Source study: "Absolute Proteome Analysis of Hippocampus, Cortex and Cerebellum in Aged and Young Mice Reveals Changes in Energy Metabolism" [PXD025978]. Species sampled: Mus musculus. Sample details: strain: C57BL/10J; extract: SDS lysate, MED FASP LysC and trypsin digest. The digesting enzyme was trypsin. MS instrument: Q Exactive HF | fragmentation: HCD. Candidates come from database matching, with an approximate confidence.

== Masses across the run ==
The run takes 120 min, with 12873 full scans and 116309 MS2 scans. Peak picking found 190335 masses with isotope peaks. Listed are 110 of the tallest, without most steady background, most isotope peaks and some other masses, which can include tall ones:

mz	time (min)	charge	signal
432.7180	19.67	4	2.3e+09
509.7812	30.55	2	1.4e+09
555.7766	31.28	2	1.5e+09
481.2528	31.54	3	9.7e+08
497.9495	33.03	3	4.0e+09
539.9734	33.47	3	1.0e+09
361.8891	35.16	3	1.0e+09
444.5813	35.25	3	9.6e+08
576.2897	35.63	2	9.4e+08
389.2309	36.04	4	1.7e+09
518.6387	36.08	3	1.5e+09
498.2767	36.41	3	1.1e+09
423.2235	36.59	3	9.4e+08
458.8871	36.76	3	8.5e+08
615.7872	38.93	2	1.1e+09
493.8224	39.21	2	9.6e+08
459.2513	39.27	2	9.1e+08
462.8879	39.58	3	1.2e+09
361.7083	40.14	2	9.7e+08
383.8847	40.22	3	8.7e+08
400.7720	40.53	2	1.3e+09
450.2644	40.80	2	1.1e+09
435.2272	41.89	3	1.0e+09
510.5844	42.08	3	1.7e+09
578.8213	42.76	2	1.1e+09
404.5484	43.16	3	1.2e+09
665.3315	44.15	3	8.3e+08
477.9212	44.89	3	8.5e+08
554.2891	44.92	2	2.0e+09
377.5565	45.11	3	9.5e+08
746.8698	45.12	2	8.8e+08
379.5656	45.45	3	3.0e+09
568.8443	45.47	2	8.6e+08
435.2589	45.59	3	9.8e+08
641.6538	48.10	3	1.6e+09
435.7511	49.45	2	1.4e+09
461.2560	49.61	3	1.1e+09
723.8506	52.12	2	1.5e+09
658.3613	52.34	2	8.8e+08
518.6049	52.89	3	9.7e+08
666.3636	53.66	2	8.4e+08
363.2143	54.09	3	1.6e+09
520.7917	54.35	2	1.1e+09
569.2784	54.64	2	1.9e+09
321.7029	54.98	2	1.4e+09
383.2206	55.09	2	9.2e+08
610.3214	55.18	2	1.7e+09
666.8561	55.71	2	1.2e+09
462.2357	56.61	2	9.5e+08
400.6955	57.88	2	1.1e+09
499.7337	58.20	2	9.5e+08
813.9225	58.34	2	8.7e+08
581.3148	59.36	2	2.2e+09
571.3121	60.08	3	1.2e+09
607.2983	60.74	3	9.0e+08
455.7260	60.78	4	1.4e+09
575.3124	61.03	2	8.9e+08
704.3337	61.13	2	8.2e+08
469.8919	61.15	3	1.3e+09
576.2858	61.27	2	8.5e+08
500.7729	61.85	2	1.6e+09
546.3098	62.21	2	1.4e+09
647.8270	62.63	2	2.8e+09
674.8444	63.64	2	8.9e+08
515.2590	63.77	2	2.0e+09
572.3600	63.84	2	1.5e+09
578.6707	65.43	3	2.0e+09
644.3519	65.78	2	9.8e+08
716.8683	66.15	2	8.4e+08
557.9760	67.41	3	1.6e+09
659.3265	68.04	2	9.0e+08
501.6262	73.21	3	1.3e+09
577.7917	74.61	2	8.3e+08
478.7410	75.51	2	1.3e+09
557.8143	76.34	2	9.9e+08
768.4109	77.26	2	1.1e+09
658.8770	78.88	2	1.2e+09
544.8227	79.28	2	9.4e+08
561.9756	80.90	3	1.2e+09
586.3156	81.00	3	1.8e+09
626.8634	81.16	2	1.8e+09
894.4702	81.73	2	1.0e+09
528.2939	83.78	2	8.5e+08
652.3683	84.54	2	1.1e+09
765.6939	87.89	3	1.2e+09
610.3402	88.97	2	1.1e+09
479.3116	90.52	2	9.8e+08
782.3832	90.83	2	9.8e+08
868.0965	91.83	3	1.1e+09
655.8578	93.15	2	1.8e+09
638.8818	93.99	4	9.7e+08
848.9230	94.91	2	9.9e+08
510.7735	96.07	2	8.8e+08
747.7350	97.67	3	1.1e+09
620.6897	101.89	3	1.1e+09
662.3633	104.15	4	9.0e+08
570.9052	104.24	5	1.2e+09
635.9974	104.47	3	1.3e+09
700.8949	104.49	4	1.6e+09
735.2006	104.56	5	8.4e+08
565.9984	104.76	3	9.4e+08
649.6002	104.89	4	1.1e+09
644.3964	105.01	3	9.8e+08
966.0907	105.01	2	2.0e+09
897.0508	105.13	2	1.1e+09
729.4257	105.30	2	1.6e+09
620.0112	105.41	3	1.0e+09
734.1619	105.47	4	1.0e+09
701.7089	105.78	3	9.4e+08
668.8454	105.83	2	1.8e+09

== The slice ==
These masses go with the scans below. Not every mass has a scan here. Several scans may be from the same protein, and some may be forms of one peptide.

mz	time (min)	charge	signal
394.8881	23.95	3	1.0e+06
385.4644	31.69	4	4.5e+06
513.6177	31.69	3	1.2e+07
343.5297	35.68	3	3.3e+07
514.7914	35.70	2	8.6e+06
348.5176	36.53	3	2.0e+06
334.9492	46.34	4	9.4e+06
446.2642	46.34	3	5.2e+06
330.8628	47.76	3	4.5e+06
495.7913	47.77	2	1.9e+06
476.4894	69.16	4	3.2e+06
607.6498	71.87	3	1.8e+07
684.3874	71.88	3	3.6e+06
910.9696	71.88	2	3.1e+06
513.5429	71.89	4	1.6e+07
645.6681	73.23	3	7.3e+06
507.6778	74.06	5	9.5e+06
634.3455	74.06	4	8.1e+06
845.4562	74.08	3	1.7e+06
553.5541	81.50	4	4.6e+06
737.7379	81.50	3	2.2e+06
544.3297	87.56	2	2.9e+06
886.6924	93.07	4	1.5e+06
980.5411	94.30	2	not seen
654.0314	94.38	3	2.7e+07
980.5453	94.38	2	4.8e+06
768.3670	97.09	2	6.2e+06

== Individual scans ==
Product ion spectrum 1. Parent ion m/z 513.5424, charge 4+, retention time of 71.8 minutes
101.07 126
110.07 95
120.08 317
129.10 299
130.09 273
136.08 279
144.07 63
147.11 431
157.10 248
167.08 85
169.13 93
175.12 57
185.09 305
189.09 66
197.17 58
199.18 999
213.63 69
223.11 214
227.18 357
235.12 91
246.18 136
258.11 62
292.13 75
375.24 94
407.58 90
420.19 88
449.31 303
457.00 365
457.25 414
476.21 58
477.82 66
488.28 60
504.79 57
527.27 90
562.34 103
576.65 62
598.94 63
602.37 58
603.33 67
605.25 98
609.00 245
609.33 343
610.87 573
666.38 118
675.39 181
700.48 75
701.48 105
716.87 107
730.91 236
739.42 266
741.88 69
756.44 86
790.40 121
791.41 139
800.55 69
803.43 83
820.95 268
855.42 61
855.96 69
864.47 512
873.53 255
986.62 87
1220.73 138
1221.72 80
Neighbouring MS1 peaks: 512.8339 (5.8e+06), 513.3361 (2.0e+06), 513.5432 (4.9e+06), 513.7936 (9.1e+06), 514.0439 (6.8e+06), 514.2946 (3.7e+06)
Annotation: 147.11 (y1 +K); 246.18 (y2 +V); 873.53 (y7); 986.62 (y8 +L); 562.34 (y9 2+ +H); 375.24 (y9 3+); 1220.73 (y10 +P); 610.87 (y10 2+); 407.58 (y10 3+); 675.39 (y11 2+ +E); 739.42 (y12 2+ +Q); 820.95 (y13 2+ +Y); 864.47 (y14 2+ +S); 576.65 (y14 3+); 609.00 (y15 3+ +P); 457.00 (y15 4+); 227.18 (b2 +IL); 129.10 (y1-H2O); 130.09 (y1-NH3); 666.38 (y11-H2O 2+); 730.91 (y12-NH3 2+); 855.96 (y14-NH3 2+); 199.18 (a2); 157.10 (int. PS-CO); 167.08 (int. PS-H2O); 185.09 (int. PS); 235.12 (int. PH); 258.11 (int. QE); 292.13 (int. YQ); 476.21 (int. PSYQ); 101.07 (immonium Q); 110.07 (immonium H); 120.08 (immonium F); 136.08 (immonium Y); 457.25 (y15 4+ isotope); 609.33 (y15 3+ isotope)
ID: ILPSYQEPHLPRQVFVK
Estimated probability: 0.99
Source protein: MAGUK p55 subfamily member 2 (Mpp2, Q9WV34)

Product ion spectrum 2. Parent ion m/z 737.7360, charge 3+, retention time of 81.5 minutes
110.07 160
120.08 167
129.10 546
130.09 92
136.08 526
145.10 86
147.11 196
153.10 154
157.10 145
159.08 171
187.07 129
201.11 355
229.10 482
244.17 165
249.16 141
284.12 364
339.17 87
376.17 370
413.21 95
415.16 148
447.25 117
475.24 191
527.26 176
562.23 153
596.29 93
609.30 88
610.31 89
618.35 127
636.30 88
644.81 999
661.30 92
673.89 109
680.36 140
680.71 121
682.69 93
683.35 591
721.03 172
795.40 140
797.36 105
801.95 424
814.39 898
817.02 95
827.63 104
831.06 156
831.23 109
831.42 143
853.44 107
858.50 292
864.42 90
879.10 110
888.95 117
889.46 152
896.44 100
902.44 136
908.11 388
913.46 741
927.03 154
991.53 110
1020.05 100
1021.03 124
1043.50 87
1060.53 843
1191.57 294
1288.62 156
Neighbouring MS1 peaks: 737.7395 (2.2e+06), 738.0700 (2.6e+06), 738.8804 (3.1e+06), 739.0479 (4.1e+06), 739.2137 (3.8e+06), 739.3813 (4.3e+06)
Annotation: 801.95 (y15 2+); 858.50 (y16 2+ +L); 927.03 (y17 2+ +H); 991.53 (y18 2+ +E); 1020.05 (y19 2+ +G); 609.30 (b6); 145.10 (a2); 110.07 (immonium H); 120.08 (immonium F)
ID: TAGEHLGVTFRVEGGELVIAR
Estimated probability: 0.90
Source protein: MAGUK p55 subfamily member 2 (Mpp2, Q9WV34)

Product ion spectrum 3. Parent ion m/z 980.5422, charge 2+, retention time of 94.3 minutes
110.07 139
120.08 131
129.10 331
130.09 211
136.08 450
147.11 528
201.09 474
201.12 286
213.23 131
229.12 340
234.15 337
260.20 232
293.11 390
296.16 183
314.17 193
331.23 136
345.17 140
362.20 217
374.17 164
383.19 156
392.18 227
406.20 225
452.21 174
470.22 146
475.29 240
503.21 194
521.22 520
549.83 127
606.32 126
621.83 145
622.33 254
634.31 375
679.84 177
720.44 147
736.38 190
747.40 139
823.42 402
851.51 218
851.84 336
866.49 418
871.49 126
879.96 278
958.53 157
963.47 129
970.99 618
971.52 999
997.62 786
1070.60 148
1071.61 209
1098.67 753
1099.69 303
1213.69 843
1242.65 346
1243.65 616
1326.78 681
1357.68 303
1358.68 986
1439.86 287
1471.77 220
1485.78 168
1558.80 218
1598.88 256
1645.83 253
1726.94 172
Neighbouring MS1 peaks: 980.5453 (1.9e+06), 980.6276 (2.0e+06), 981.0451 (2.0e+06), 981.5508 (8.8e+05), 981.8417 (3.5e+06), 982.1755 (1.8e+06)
Annotation: 147.11 (y1 +K); 234.15 (y2 +S); 362.20 (y3 +Q); 475.29 (y4 +L); 997.62 (y9); 1098.67 (y10 +T); 549.83 (y10 2+); 1213.69 (y11 +D); 1326.78 (y12 +L); 1439.86 (y13 +L); 720.44 (y13 2+); 866.49 (y15 2+ +YE); 229.12 (b2 +EV); 392.18 (b3 +Y); 521.22 (b4 +E); 634.31 (b5 +L); 747.40 (b6 +L); 963.47 (b8 +DT); 1598.88 (b14); 1726.94 (b15 +Q); 129.10 (y1-H2O); 130.09 (y1-NH3); 345.17 (y3-NH3); 374.17 (b3-H2O); 503.21 (b4-H2O); 201.12 (a2); 606.32 (a5); 293.11 (int. YE); 406.20 (int. YEL); 136.08 (immonium Y)
ID: EVYELLDTPGRVLLQSK
Estimated probability: 0.99
Source protein: Bifunctional phosphoribosylaminoimidazole carboxylase/phosphoribosylaminoimidazole succinocarboxamide synthetase (Paics, Q9DCL9)

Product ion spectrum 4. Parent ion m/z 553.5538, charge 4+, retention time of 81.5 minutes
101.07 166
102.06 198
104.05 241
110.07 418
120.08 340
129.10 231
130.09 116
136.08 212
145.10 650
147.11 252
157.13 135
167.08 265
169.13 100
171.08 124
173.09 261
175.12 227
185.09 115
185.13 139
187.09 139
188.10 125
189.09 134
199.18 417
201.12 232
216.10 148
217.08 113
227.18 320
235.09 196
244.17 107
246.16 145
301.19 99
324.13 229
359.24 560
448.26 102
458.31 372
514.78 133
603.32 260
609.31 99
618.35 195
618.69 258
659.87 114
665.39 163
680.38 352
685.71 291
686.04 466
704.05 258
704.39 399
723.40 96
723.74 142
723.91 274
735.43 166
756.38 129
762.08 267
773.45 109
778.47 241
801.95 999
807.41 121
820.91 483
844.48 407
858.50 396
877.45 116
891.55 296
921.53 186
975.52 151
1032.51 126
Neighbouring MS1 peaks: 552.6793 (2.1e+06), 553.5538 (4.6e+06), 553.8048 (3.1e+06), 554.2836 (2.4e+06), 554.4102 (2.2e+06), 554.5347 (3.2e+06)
The same neutral mass as scan 2, at another charge and at about the same time. Recurring here: scan 2's b6, y15 2+ and y16 2+.
Annotation: 175.12 (y1 +R); 246.16 (y2 +A); 359.24 (y3 +I); 458.31 (y4 +V); 723.91 (y13 2+); 773.45 (y14 2+ +V); 801.95 (y15 2+ +G); 858.50 (y16 2+ +L); 618.35 (y17 3+ +H); 680.38 (y19 3+ +GE); 704.05 (y20 3+ +A); 173.09 (b2 +TA); 609.31 (b6); 756.38 (b15 2+); 820.91 (b16 2+ +E); 877.45 (b17 2+ +L); 145.10 (a2); 157.13 (int. IA-CO); 185.13 (int. IA); 201.12 (int. VT); 324.13 (int. GEH); 102.06 (immonium E); 110.07 (immonium H); 120.08 (immonium F); 618.69 (y17 3+ isotope); 704.39 (y20 3+ isotope)
ID: TAGEHLGVTFRVEGGELVIAR
Estimated probability: 0.99
Source protein: MAGUK p55 subfamily member 2 (Mpp2, Q9WV34)

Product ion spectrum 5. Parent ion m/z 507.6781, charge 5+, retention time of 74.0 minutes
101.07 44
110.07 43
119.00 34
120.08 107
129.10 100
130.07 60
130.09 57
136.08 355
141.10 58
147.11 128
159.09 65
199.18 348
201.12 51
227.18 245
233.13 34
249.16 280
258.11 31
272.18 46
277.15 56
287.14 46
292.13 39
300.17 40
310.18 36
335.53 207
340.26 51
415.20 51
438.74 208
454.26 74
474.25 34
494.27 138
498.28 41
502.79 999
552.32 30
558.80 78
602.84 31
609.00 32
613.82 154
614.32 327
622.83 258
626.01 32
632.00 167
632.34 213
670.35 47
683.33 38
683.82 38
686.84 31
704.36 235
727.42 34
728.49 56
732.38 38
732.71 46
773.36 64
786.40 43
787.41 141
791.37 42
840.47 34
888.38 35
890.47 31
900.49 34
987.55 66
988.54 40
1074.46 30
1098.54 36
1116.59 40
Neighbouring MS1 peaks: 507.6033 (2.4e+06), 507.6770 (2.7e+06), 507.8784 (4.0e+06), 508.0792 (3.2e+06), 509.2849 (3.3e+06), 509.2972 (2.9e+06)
Annotation: 147.11 (y1 +K); 454.26 (y7 2+); 502.79 (y8 2+ +P); 335.53 (y8 3+); 552.32 (y9 2+ +V); 602.84 (y10 2+ +T); 632.00 (y16 3+); 670.35 (y17 3+ +D); 227.18 (b2 +LI); 340.26 (b3 +L); 129.10 (y1-H2O); 130.09 (y1-NH3); 727.42 (y6-NH3); 987.55 (y8-NH3); 494.27 (y8-NH3 2+); 199.18 (a2); 201.12 (int. TV); 272.18 (int. LW-CO); 300.17 (int. LW); 415.20 (int. LWD); 136.08 (immonium Y); 159.09 (immonium W); 632.34 (y16 3+ isotope)
ID: LILWDPDRYGTTVPYTSRRPK
Estimated probability: 0.90
Source protein: MAGUK p55 subfamily member 2 (Mpp2, Q9WV34)

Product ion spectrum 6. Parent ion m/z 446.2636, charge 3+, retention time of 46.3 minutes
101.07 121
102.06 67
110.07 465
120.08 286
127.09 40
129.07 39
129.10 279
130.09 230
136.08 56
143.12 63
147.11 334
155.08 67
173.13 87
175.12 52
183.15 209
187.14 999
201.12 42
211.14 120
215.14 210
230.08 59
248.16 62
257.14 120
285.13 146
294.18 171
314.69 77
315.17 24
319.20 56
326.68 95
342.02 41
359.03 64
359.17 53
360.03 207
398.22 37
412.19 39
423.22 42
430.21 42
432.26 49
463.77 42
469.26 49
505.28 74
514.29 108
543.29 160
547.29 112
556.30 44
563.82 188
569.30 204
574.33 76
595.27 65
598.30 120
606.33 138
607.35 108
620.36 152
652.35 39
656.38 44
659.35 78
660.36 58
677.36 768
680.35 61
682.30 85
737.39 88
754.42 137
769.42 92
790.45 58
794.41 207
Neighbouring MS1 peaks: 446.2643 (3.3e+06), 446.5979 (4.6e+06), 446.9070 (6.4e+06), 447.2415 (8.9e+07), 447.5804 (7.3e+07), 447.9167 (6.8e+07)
Annotation: 147.11 (y1 +K); 463.77 (y7 2+); 514.29 (y8 2+ +T); 563.82 (y9 2+ +V); 620.36 (y10 2+ +L); 211.14 (b2 +PL); 129.10 (y1-H2O); 130.09 (y1-NH3); 469.26 (y4-NH3); 505.28 (y8-H2O 2+); 183.15 (a2); 102.06 (immonium E); 110.07 (immonium H); 120.08 (immonium F)
ID: PLVTHRFPLEK
Estimated probability: 0.99
Source protein: Sorbitol dehydrogenase (Sord, Q64442)

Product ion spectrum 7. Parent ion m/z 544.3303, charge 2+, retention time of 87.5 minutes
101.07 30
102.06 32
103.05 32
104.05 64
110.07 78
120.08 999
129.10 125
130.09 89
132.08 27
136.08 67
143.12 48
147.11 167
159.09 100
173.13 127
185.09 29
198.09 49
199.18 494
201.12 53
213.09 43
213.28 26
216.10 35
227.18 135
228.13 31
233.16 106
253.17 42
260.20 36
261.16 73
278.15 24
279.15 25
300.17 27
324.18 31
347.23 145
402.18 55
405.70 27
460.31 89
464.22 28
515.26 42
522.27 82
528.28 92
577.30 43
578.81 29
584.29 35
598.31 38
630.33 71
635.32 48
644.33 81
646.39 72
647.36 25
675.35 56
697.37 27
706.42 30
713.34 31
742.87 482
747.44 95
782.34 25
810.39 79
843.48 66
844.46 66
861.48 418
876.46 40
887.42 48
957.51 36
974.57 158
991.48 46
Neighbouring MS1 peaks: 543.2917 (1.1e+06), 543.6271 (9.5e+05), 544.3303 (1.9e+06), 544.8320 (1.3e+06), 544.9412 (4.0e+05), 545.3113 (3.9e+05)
Annotation: 147.11 (y1 +K); 260.20 (y2 +L); 347.23 (y3 +S); 460.31 (y4 +I); 646.39 (y5 +W); 747.44 (y6 +T); 861.48 (y7 +N); 974.57 (y8 +L); 227.18 (b2 +IL); 129.10 (y1-H2O); 130.09 (y1-NH3); 843.48 (y7-H2O); 844.46 (y7-NH3); 199.18 (a2); 402.18 (int. NTW); 515.26 (int. LNTW); 159.09 (immonium W)
ID: ILNTWISLK
Estimated probability: 0.99
Source protein: Bifunctional phosphoribosylaminoimidazole carboxylase/phosphoribosylaminoimidazole succinocarboxamide synthetase (Paics, Q9DCL9)

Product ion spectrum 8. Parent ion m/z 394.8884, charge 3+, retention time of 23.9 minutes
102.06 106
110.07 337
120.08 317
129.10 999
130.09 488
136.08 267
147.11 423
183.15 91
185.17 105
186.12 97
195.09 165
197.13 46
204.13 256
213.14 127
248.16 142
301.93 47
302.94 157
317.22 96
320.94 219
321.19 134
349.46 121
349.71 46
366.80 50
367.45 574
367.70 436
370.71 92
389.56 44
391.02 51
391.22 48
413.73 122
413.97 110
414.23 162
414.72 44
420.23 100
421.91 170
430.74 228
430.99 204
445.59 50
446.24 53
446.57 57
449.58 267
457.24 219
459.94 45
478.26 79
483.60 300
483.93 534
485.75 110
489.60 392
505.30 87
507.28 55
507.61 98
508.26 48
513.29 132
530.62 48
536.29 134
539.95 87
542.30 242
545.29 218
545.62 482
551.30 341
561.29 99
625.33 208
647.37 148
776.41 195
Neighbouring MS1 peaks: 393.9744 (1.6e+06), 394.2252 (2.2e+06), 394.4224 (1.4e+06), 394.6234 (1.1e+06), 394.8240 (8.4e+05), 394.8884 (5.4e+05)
Annotation: 147.11 (y1 +K); 248.16 (y2 +T); 505.30 (y5 +GTV); 647.37 (y7 +AA); 776.41 (y8 +E); 457.24 (y9 2+ +H); 485.75 (y10 2+ +G); 542.30 (y11 2+ +L); 536.29 (b5); 129.10 (y1-H2O); 130.09 (y1-NH3); 185.17 (a2); 102.06 (immonium E); 110.07 (immonium H)
ID: VLGHEAAGTVTK
Estimated probability: 0.99
Source protein: Sorbitol dehydrogenase (Sord, Q64442)

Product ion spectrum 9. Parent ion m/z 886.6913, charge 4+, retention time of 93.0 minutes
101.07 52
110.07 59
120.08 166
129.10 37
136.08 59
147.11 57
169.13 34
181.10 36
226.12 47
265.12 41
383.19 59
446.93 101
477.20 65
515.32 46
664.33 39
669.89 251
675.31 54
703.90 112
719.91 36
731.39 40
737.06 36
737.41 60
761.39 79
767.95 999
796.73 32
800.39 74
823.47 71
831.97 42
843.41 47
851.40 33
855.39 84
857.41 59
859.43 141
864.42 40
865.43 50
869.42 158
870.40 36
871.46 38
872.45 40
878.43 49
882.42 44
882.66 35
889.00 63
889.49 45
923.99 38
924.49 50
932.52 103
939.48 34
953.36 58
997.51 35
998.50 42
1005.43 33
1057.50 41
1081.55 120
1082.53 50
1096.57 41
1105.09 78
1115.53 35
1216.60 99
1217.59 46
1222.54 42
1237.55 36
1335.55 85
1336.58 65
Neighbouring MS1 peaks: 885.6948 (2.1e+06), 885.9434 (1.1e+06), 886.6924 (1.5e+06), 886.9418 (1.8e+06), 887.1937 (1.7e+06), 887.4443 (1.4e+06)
Annotation: 147.11 (y1 +K); 515.32 (y9 2+); 669.89 (y12 2+ +PPD); 446.93 (y12 3+); 767.95 (y14 2+ +PV); 831.97 (y15 2+ +Q); 889.00 (y16 2+ +N); 932.52 (y17 2+ +S); 1105.09 (y20 2+ +PTF); 737.06 (y20 3+); 265.12 (b2 +TY); 953.36 (b8); 1335.55 (b12); 129.10 (y1-H2O); 823.47 (y15-NH3 2+); 923.99 (y17-NH3 2+); 1096.57 (y20-NH3 2+); 477.20 (b4-H3PO4); 855.39 (b8-H3PO4); 1237.55 (b12-H3PO4); 882.42 (precursor-NH3 4+); 226.12 (int. QP); 383.19 (int. PGLD); 675.31 (int. PTFSNQ); 101.07 (immonium Q); 120.08 (immonium F); 136.08 (immonium Y); 924.49 (y17-NH3 2+ isotope)
ID: TYET[+79.9663]PPPSPGLDPTFSNQPVPPDAVRMVGIRK
Estimated probability: 0.55
Also possible: TYETPPPS[+79.9663]PGLDPTFSNQPVPPDAVRMVGIRK (confidence 0.30)
The site of the modification is ambiguous.
Source protein: MAGUK p55 subfamily member 2 (Mpp2, Q9WV34)

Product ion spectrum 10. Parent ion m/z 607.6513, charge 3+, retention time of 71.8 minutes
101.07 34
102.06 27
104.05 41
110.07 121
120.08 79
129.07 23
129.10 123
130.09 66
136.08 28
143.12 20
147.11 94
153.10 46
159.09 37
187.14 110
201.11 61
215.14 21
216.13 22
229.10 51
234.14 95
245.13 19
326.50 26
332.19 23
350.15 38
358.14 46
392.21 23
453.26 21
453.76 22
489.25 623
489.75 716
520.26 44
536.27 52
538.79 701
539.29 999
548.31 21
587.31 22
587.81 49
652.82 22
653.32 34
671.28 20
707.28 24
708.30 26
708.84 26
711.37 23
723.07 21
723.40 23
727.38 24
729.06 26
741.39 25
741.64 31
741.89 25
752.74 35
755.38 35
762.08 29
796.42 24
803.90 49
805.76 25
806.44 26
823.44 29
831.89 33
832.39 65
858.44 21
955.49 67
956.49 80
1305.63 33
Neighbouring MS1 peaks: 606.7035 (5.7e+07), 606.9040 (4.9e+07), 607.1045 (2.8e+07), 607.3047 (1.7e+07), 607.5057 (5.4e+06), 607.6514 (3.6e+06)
Annotation: 147.11 (y1 +K); 823.44 (y7); 755.38 (y13 2+); 803.90 (y14 2+ +P); 536.27 (y14 3+); 215.14 (b2 +TL); 129.10 (y1-H2O); 130.09 (y1-NH3); 187.14 (a2); 120.08 (immonium F); 159.09 (immonium W)
ID: TLPGWNTDISNARTFK
Estimated probability: 0.90
Source protein: Adenylosuccinate synthetase isozyme 2 (Adss2, P46664)
Probably mixed in: IWRRSYDVPPPPMEPDHPFYSNISK (5+), giving 234.14 (y2); 548.31 (y5); 711.37 (y6); 858.44 (y7); 955.49 (y8)

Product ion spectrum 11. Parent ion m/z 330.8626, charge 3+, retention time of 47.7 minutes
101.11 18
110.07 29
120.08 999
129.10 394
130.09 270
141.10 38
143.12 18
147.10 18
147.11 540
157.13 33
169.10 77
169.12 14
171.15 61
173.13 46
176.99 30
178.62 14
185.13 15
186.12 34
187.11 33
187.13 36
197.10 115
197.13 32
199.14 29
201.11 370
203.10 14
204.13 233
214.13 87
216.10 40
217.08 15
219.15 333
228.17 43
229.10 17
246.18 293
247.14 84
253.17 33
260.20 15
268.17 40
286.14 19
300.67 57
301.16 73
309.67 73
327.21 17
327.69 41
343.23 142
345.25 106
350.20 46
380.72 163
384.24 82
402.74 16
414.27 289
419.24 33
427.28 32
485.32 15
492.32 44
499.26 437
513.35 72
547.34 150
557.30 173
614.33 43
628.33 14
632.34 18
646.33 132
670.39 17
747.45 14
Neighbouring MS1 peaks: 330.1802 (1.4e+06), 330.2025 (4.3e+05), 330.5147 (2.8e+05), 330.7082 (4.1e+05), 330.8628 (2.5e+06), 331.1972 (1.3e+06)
Annotation: 147.11 (y1 +K); 246.18 (y2 +V); 345.25 (y3 +V); 173.13 (y3 2+); 492.32 (y4 +F); 214.13 (b2 +GR); 327.21 (b3 +I); 384.24 (b4 +G); 499.26 (b5 +D); 646.33 (b6 +F); 129.10 (y1-H2O); 130.09 (y1-NH3); 228.17 (y2-H2O); 380.72 (y7-NH3 2+); 197.10 (b2-NH3); 628.33 (b6-H2O); 171.15 (int. VV-CO); 199.14 (int. VV); 219.15 (int. FV-CO); 247.14 (int. FV); 286.14 (int. IGD); 101.11 (immonium K); 120.08 (immonium F)
ID: GRIGDFVVK
Estimated probability: 0.99
Source protein: Sorbitol dehydrogenase (Sord, Q64442)

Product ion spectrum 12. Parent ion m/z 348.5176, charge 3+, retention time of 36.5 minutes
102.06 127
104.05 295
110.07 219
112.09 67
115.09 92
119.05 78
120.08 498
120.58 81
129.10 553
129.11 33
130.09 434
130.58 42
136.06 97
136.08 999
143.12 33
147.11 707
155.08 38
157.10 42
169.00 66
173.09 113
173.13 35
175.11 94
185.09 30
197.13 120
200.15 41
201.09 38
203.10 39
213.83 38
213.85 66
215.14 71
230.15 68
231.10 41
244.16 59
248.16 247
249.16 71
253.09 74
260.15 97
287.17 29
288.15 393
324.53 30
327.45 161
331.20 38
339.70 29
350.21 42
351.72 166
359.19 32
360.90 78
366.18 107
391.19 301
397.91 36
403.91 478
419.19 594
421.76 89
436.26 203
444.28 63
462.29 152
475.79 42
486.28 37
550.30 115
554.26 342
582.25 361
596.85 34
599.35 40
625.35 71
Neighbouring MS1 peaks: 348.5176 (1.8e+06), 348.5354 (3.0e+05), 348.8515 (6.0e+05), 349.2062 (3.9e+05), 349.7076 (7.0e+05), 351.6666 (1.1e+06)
Annotation: 147.11 (y1 +K); 248.16 (y2 +T); 175.11 (y3 2+ +T); 462.29 (y4 +L); 625.35 (y5 +Y); 288.15 (b2 +RM); 419.19 (b3 +M); 582.25 (b4 +Y); 129.10 (y1-H2O); 130.09 (y1-NH3); 230.15 (y2-H2O); 331.20 (y3-H2O); 444.28 (y4-H2O); 136.06 (b2-NH3 2+); 129.11 (a1); 260.15 (a2); 391.19 (a3); 554.26 (a4); 185.09 (int. TT-H2O); 197.13 (int. LT-H2O); 203.10 (int. TT); 215.14 (int. LT); 104.05 (immonium M); 112.09 (immonium R-NH3); 136.08 (immonium Y)
ID: RMMYLTTK
Estimated probability: 0.99
Source protein: MAGUK p55 subfamily member 2 (Mpp2, Q9WV34)

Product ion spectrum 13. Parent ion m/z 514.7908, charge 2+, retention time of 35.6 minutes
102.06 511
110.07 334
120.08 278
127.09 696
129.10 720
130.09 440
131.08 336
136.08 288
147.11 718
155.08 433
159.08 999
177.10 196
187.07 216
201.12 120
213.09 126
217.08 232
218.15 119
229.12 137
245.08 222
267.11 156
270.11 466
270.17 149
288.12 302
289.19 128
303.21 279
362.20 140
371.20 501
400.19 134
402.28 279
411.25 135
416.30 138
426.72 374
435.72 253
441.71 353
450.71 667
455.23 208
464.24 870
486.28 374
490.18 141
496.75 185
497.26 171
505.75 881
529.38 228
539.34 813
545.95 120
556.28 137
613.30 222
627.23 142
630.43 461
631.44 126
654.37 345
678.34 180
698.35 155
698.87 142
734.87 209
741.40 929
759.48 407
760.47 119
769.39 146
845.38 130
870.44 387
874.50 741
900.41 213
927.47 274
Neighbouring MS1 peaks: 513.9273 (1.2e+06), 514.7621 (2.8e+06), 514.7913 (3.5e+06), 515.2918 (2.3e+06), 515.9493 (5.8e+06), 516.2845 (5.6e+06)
Annotation: 147.11 (y1 +K); 416.30 (y3 +RI); 529.38 (y4 +L); 630.43 (y5 +T); 759.48 (y6 +E); 874.50 (y7 +D); 486.28 (y8 2+ +P); 155.08 (b2 +GP); 270.11 (b3 +D); 769.39 (b7); 129.10 (y1-H2O); 130.09 (y1-NH3); 127.09 (a2); 102.06 (immonium E)
ID: GPDETLRIK
Estimated probability: 0.99
Source protein: Bifunctional phosphoribosylaminoimidazole carboxylase/phosphoribosylaminoimidazole succinocarboxamide synthetase (Paics, Q9DCL9)

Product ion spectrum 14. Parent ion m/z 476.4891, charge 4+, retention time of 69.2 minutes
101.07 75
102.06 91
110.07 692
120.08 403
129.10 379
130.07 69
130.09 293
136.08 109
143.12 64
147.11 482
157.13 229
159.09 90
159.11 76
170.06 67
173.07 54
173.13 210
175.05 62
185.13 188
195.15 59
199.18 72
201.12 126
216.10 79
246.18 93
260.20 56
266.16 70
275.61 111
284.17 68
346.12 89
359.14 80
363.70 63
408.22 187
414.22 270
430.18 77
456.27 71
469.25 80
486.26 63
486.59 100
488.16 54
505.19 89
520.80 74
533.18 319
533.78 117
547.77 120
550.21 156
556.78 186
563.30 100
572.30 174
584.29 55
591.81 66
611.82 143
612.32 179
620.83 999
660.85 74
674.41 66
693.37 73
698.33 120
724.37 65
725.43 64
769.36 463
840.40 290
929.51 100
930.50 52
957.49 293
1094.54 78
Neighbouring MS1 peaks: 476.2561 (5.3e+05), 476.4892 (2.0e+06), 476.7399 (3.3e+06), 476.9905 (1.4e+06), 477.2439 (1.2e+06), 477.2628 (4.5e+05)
Annotation: 147.11 (y1 +K); 284.17 (y2 +H); 456.27 (y8 2+); 520.80 (y9 2+ +E); 572.30 (y10 2+ +C); 620.83 (y11 2+ +P); 414.22 (y11 3+); 175.05 (b2 +AC); 346.12 (b4 +GN); 550.21 (b6 +FG); 129.10 (y1-H2O); 130.09 (y1-NH3); 266.16 (y2-H2O); 563.30 (y10-H2O 2+); 611.82 (y11-H2O 2+); 533.18 (b6-NH3); 173.13 (int. VT-CO); 201.12 (int. VT); 102.06 (immonium E); 110.07 (immonium H); 120.08 (immonium F); 612.32 (y11-H2O 2+ isotope)
ID: ACGNFGIPCELRVTSAHK
Estimated probability: 0.99
Source protein: Bifunctional phosphoribosylaminoimidazole carboxylase/phosphoribosylaminoimidazole succinocarboxamide synthetase (Paics, Q9DCL9)

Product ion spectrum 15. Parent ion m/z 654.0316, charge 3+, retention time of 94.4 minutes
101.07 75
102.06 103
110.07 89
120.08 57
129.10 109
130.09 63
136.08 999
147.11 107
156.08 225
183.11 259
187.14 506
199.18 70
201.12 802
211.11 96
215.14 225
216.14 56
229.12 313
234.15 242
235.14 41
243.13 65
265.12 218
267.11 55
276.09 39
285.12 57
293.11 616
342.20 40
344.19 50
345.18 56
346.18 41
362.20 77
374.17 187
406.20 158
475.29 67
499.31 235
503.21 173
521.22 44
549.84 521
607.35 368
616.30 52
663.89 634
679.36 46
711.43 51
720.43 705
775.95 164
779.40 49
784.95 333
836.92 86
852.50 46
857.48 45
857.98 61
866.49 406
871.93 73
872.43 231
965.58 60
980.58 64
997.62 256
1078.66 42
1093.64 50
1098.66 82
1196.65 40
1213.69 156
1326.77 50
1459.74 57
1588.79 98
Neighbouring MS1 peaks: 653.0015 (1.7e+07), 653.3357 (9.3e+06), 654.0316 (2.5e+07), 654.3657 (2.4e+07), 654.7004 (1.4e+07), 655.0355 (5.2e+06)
Same neutral mass as scan 3, in a different charge state and at about the same time. Shared peaks include that scan's y4, y9, y10, y10 2+, y11, y12, y13 2+ and y15 2+.
Annotation: 147.11 (y1 +K); 234.15 (y2 +S); 362.20 (y3 +Q); 475.29 (y4 +L); 997.62 (y9); 499.31 (y9 2+); 1098.66 (y10 +T); 549.84 (y10 2+); 1213.69 (y11 +D); 607.35 (y11 2+); 1326.77 (y12 +L); 663.89 (y12 2+); 720.43 (y13 2+ +L); 784.95 (y14 2+ +E); 866.49 (y15 2+ +Y); 229.12 (b2 +EV); 521.22 (b4 +YE); 129.10 (y1-H2O); 130.09 (y1-NH3); 344.19 (y3-H2O); 345.18 (y3-NH3); 711.43 (y13-H2O 2+); 775.95 (y14-H2O 2+); 857.48 (y15-H2O 2+); 857.98 (y15-NH3 2+); 211.11 (b2-H2O); 374.17 (b3-H2O); 503.21 (b4-H2O); 616.30 (b5-H2O); 102.06 (a1); 201.12 (a2); 215.14 (int. EL-CO); 243.13 (int. EL); 265.12 (int. YE-CO); 293.11 (int. YE); 342.20 (int. LLD); 406.20 (int. YEL); 101.07 (immonium Q); 136.08 (immonium Y)
ID: EVYELLDTPGRVLLQSK
Estimated probability: 0.99
Source protein: Bifunctional phosphoribosylaminoimidazole carboxylase/phosphoribosylaminoimidazole succinocarboxamide synthetase (Paics, Q9DCL9)

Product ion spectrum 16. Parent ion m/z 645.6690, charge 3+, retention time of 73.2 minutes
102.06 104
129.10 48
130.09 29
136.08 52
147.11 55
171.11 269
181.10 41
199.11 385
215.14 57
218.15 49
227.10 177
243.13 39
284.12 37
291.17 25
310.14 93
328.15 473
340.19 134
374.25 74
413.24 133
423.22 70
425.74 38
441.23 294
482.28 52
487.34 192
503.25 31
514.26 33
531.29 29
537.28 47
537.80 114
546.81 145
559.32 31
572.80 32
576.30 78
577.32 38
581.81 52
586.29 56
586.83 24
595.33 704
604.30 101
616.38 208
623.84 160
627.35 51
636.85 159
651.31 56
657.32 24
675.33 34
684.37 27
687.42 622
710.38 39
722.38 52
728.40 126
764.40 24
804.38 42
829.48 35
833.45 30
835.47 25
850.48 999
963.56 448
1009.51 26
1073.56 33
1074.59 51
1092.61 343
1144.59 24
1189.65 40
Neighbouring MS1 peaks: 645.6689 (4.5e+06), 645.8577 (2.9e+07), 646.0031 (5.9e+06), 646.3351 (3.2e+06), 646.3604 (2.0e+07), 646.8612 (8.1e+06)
Annotation: 147.11 (y1 +K); 291.17 (y3 +SG); 651.31 (y7); 764.40 (y8 +L); 604.30 (y13 2+); 514.26 (b4); 627.35 (b5 +L); 728.40 (b6 +T); 129.10 (y1-H2O); 130.09 (y1-NH3); 710.38 (b6-H2O); 102.06 (immonium E)
ID: RDLELTPTSGTLCGSLSGK
Estimated probability: 0.90
Source protein: MAGUK p55 subfamily member 2 (Mpp2, Q9WV34)

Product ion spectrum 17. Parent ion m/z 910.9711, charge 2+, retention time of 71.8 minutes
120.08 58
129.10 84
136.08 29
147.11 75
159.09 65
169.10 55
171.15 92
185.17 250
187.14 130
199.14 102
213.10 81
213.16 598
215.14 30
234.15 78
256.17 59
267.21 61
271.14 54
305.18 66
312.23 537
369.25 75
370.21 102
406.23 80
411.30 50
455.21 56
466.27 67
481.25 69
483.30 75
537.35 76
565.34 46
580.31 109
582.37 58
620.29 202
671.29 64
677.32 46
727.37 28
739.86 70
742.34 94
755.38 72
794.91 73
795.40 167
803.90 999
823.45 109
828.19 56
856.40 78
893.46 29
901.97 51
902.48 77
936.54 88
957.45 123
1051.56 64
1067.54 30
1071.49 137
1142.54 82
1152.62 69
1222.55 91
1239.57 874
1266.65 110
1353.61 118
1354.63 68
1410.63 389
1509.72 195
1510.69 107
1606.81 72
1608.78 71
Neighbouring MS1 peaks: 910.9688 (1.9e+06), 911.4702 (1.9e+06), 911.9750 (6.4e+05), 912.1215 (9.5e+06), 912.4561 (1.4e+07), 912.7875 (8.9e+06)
Same neutral mass as scan 10, in a different charge state and at about the same time. Recurring here: scan 10's b2, y1, y7, y13 2+ and y14 2+.
Annotation: 147.11 (y1 +K); 823.45 (y7); 936.54 (y8 +I); 1051.56 (y9 +D); 1152.62 (y10 +T); 1266.65 (y11 +N); 755.38 (y13 2+ +GW); 1606.81 (y14 +P); 803.90 (y14 2+); 215.14 (b2 +TL); 129.10 (y1-H2O); 794.91 (y14-H2O 2+); 795.40 (y14-NH3 2+); 1067.54 (b10-H2O); 187.14 (a2); 901.97 (precursor-H2O 2+); 455.21 (int. PGWN); 671.29 (int. PGWNTD); 120.08 (immonium F); 159.09 (immonium W); 902.48 (precursor-H2O 2+ isotope)
ID: TLPGWNTDISNARTFK
Estimated probability: 0.99
Source protein: Adenylosuccinate synthetase isozyme 2 (Adss2, P46664)

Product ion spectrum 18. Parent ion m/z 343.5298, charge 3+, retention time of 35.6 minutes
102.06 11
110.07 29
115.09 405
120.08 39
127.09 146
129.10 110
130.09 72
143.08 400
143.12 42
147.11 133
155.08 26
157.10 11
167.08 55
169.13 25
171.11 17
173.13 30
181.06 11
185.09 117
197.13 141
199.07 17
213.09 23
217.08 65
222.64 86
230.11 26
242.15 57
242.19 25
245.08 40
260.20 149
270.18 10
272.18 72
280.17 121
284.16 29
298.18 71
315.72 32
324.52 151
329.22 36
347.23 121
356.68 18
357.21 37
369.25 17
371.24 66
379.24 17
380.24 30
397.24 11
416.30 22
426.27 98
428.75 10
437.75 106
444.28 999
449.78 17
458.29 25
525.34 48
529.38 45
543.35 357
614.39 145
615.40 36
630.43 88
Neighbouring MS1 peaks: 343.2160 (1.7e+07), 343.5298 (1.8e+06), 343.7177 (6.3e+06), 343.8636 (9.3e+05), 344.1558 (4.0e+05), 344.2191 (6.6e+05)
Same neutral mass as scan 13, at another charge and at about the same time. Recurring here: that scan's b2, y1, y3, y4 and y5.
Annotation: 147.11 (y1 +K); 260.20 (y2 +I); 416.30 (y3 +R); 529.38 (y4 +L); 630.43 (y5 +T); 315.72 (y5 2+); 380.24 (y6 2+ +E); 437.75 (y7 2+ +D); 324.52 (y8 3+ +P); 155.08 (b2 +GP); 129.10 (y1-H2O); 130.09 (y1-NH3); 242.19 (y2-H2O); 371.24 (y6-H2O 2+); 428.75 (y7-H2O 2+); 127.09 (a2); 102.06 (immonium E)
ID: GPDETLRIK
Estimated probability: 0.99
Source protein: Bifunctional phosphoribosylaminoimidazole carboxylase/phosphoribosylaminoimidazole succinocarboxamide synthetase (Paics, Q9DCL9)

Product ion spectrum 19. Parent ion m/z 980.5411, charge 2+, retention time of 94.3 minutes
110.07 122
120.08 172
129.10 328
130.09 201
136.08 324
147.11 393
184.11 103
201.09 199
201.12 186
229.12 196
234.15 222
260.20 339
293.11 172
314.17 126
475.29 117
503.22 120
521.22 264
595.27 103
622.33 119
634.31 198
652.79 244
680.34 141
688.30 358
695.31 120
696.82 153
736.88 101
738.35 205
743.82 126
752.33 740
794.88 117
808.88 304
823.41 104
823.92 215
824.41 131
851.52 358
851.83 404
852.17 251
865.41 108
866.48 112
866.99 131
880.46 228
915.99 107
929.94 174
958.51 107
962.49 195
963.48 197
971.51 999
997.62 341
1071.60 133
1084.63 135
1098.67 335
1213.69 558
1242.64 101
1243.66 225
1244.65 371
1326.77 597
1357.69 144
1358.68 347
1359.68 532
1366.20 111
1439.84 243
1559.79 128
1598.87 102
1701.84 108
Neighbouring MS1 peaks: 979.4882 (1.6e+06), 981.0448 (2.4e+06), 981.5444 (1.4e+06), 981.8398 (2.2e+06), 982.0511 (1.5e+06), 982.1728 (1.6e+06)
Same precursor as scan 3 and at about the same time. Recurring here: scan 3's y2, y4, y9, y10, y11, y12, y13 and y15 2+.
Annotation: 147.11 (y1 +K); 234.15 (y2 +S); 475.29 (y4 +LQ); 997.62 (y9); 1098.67 (y10 +T); 1213.69 (y11 +D); 1326.77 (y12 +L); 1439.84 (y13 +L); 866.48 (y15 2+ +YE); 229.12 (b2 +EV); 521.22 (b4 +YE); 634.31 (b5 +L); 963.48 (b8 +LDT); 1598.87 (b14); 129.10 (y1-H2O); 130.09 (y1-NH3); 503.22 (b4-H2O); 201.12 (a2); 136.08 (immonium Y); 866.99 (y15 2+ isotope)
ID: EVYELLDTPGRVLLQSK
Estimated probability: 0.99
Source protein: Bifunctional phosphoribosylaminoimidazole carboxylase/phosphoribosylaminoimidazole succinocarboxamide synthetase (Paics, Q9DCL9)

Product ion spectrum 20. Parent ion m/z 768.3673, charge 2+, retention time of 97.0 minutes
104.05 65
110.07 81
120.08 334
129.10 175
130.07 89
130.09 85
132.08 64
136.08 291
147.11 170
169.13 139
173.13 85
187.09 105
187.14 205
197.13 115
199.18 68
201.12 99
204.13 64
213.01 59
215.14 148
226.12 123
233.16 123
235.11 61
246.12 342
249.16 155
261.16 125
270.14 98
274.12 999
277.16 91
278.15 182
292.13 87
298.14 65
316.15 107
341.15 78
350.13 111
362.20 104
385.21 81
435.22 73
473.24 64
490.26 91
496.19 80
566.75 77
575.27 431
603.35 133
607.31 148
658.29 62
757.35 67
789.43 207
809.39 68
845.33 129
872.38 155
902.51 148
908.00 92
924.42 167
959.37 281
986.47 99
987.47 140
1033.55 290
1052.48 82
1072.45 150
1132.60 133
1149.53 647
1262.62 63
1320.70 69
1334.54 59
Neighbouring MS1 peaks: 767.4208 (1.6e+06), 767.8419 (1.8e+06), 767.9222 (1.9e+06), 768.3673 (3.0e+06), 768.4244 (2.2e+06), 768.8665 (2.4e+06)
Annotation: 147.11 (y1 +K); 278.15 (y2 +M); 809.39 (y7); 924.42 (y8 +D); 1052.48 (y9 +Q); 1149.53 (y10 +P); 575.27 (y10 2+); 1262.62 (y11 +L); 274.12 (b2 +SW); 129.10 (y1-H2O); 130.09 (y1-NH3); 566.75 (y10-NH3 2+); 246.12 (a2); 341.15 (int. PQD); 658.29 (int. PQDCTL); 104.05 (immonium M)
ID: SWLPQDCTLVDMK
Estimated probability: 0.99
Source protein: Bifunctional phosphoribosylaminoimidazole carboxylase/phosphoribosylaminoimidazole succinocarboxamide synthetase (Paics, Q9DCL9)
Probably mixed in: LTSTVMLWLQTNK (2+), giving 215.14 (b2); 261.16 (y2); 362.20 (y3); 490.26 (y4); 603.35 (y5); 789.43 (y6); 902.51 (y7); 1033.55 (y8); 1320.70 (y11)

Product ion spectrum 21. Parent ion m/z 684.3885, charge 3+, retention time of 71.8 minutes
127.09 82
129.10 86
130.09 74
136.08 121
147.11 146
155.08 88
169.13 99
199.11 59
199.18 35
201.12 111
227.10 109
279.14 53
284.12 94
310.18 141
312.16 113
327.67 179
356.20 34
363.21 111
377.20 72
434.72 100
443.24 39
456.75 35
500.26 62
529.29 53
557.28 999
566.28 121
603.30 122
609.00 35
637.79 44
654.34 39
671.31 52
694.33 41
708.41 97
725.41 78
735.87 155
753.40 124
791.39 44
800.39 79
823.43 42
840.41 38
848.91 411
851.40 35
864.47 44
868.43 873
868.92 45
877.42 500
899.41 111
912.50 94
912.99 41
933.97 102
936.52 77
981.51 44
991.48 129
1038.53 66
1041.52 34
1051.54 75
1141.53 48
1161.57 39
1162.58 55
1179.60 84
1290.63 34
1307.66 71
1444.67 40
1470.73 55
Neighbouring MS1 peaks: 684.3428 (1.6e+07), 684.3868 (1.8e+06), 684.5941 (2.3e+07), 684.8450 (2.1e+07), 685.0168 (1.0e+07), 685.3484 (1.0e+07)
The same neutral mass as scan 1, in a different charge state and at about the same time. The peaks in common include that scan's y1, y14 2+ and y15 3+.
Annotation: 147.11 (y1 +K); 864.47 (y14 2+); 912.99 (y15 2+ +P); 609.00 (y15 3+); 129.10 (y1-H2O); 130.09 (y1-NH3); 1161.57 (b10-NH3); 199.18 (a2); 136.08 (immonium Y); 1162.58 (b10-NH3 isotope)
ID: ILPSYQEPHLPRQVFVK
Estimated probability: 0.60
Source protein: MAGUK p55 subfamily member 2 (Mpp2, Q9WV34), if the peptide is right

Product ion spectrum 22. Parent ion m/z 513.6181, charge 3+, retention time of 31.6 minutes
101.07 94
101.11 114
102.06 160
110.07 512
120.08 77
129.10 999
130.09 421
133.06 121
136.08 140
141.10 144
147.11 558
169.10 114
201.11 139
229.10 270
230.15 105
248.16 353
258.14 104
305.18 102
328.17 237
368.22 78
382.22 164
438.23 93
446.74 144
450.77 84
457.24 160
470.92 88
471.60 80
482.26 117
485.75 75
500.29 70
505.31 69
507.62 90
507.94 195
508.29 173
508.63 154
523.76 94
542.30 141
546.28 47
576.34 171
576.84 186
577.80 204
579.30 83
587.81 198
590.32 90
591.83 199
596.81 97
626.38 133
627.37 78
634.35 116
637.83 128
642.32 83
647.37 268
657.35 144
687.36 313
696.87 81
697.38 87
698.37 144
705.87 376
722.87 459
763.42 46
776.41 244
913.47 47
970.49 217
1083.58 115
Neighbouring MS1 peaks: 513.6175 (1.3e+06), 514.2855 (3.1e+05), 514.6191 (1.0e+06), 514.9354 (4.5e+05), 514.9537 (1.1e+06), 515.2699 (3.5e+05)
Relative to scan 8, this peptide measures about 356.19 Da heavier. The peaks in common include scan 8's y1, y2, y5, y7, y8, y9 2+, y10 2+ and y11 2+.
Annotation: 147.11 (y1 +K); 248.16 (y2 +T); 505.31 (y5 +GTV); 576.34 (y6 +A); 647.37 (y7 +A); 776.41 (y8 +E); 913.47 (y9 +H); 457.24 (y9 2+); 970.49 (y10 +G); 485.75 (y10 2+); 1083.58 (y11 +L); 542.30 (y11 2+); 591.83 (y12 2+ +V); 657.35 (y13 2+ +M); 705.87 (y14 2+ +P); 470.92 (y14 3+); 626.38 (b6); 763.42 (b7 +H); 382.22 (b7 2+); 446.74 (b8 2+ +E); 482.26 (b9 2+ +A); 546.28 (b11 2+ +AG); 596.81 (b12 2+ +T); 696.87 (b14 2+ +VT); 129.10 (y1-H2O); 130.09 (y1-NH3); 230.15 (y2-H2O); 438.23 (b8-NH3 2+); 587.81 (b12-H2O 2+); 637.83 (b13-NH3 2+); 101.11 (a1); 507.62 (precursor-H2O 3+); 507.94 (precursor-NH3 3+); 201.11 (int. PM-CO); 229.10 (int. PM); 258.14 (int. GTV); 328.17 (int. PMV); 102.06 (immonium E); 110.07 (immonium H)
ID: KPMVLGHEAAGTVTK
Estimated probability: 0.99
Source protein: Sorbitol dehydrogenase (Sord, Q64442)

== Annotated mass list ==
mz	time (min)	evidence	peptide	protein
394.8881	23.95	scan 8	VLGHEAAGTVTK	Sord
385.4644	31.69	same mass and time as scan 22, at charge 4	KPMVLGHEAAGTVTK	Sord
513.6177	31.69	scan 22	KPMVLGHEAAGTVTK	Sord
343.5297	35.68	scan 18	GPDETLRIK	Paics
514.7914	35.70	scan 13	GPDETLRIK	Paics
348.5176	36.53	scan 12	RMMYLTTK	Mpp2
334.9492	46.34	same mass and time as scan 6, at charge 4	PLVTHRFPLEK	Sord
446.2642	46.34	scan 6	PLVTHRFPLEK	Sord
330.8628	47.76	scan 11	GRIGDFVVK	Sord
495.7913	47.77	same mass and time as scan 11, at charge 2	GRIGDFVVK	Sord
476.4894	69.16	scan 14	ACGNFGIPCELRVTSAHK	Paics
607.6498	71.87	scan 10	TLPGWNTDISNARTFK	Adss2
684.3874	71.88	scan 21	ILPSYQEPHLPRQVFVK (uncertain)	Mpp2, if the peptide is right
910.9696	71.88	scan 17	TLPGWNTDISNARTFK	Adss2
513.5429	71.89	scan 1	ILPSYQEPHLPRQVFVK	Mpp2
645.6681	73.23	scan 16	RDLELTPTSGTLCGSLSGK	Mpp2
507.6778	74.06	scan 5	LILWDPDRYGTTVPYTSRRPK	Mpp2
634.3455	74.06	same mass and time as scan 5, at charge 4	LILWDPDRYGTTVPYTSRRPK	Mpp2
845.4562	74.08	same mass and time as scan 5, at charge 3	LILWDPDRYGTTVPYTSRRPK	Mpp2
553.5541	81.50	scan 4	TAGEHLGVTFRVEGGELVIAR	Mpp2
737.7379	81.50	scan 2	TAGEHLGVTFRVEGGELVIAR	Mpp2
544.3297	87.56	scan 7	ILNTWISLK	Paics
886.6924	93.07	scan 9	TYET[+79.9663]PPPSPGLDPTFSNQPVPPDAVRMVGIRK (site uncertain)	Mpp2
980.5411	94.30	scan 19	EVYELLDTPGRVLLQSK	Paics
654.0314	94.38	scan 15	EVYELLDTPGRVLLQSK	Paics
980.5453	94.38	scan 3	EVYELLDTPGRVLLQSK	Paics
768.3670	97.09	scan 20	SWLPQDCTLVDMK	Paics

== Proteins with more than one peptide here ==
- Scans 1, 2, 4, 5, 9, 12 and 16: 6 peptides of MAGUK p55 subfamily member 2 (Mpp2, Q9WV34). These scans cover residues 114-166, 215-231, 298-316, 320-327 and 370-390 of its 552 residues. Scan 21 may belong here too.
- Scans 3, 7, 13, 14, 15, 18, 19 and 20: 5 peptides of Bifunctional phosphoribosylaminoimidazole carboxylase/phosphoribosylaminoimidazole succinocarboxamide synthetase (Paics, Q9DCL9). These scans cover residues 20-36, 179-191, 287-313 and 406-414 of its 425 residues.
- Scans 6, 8, 11 and 22: 4 peptides of Sorbitol dehydrogenase (Sord, Q64442). These scans cover residues 55-78 and 320-330 of its 357 residues.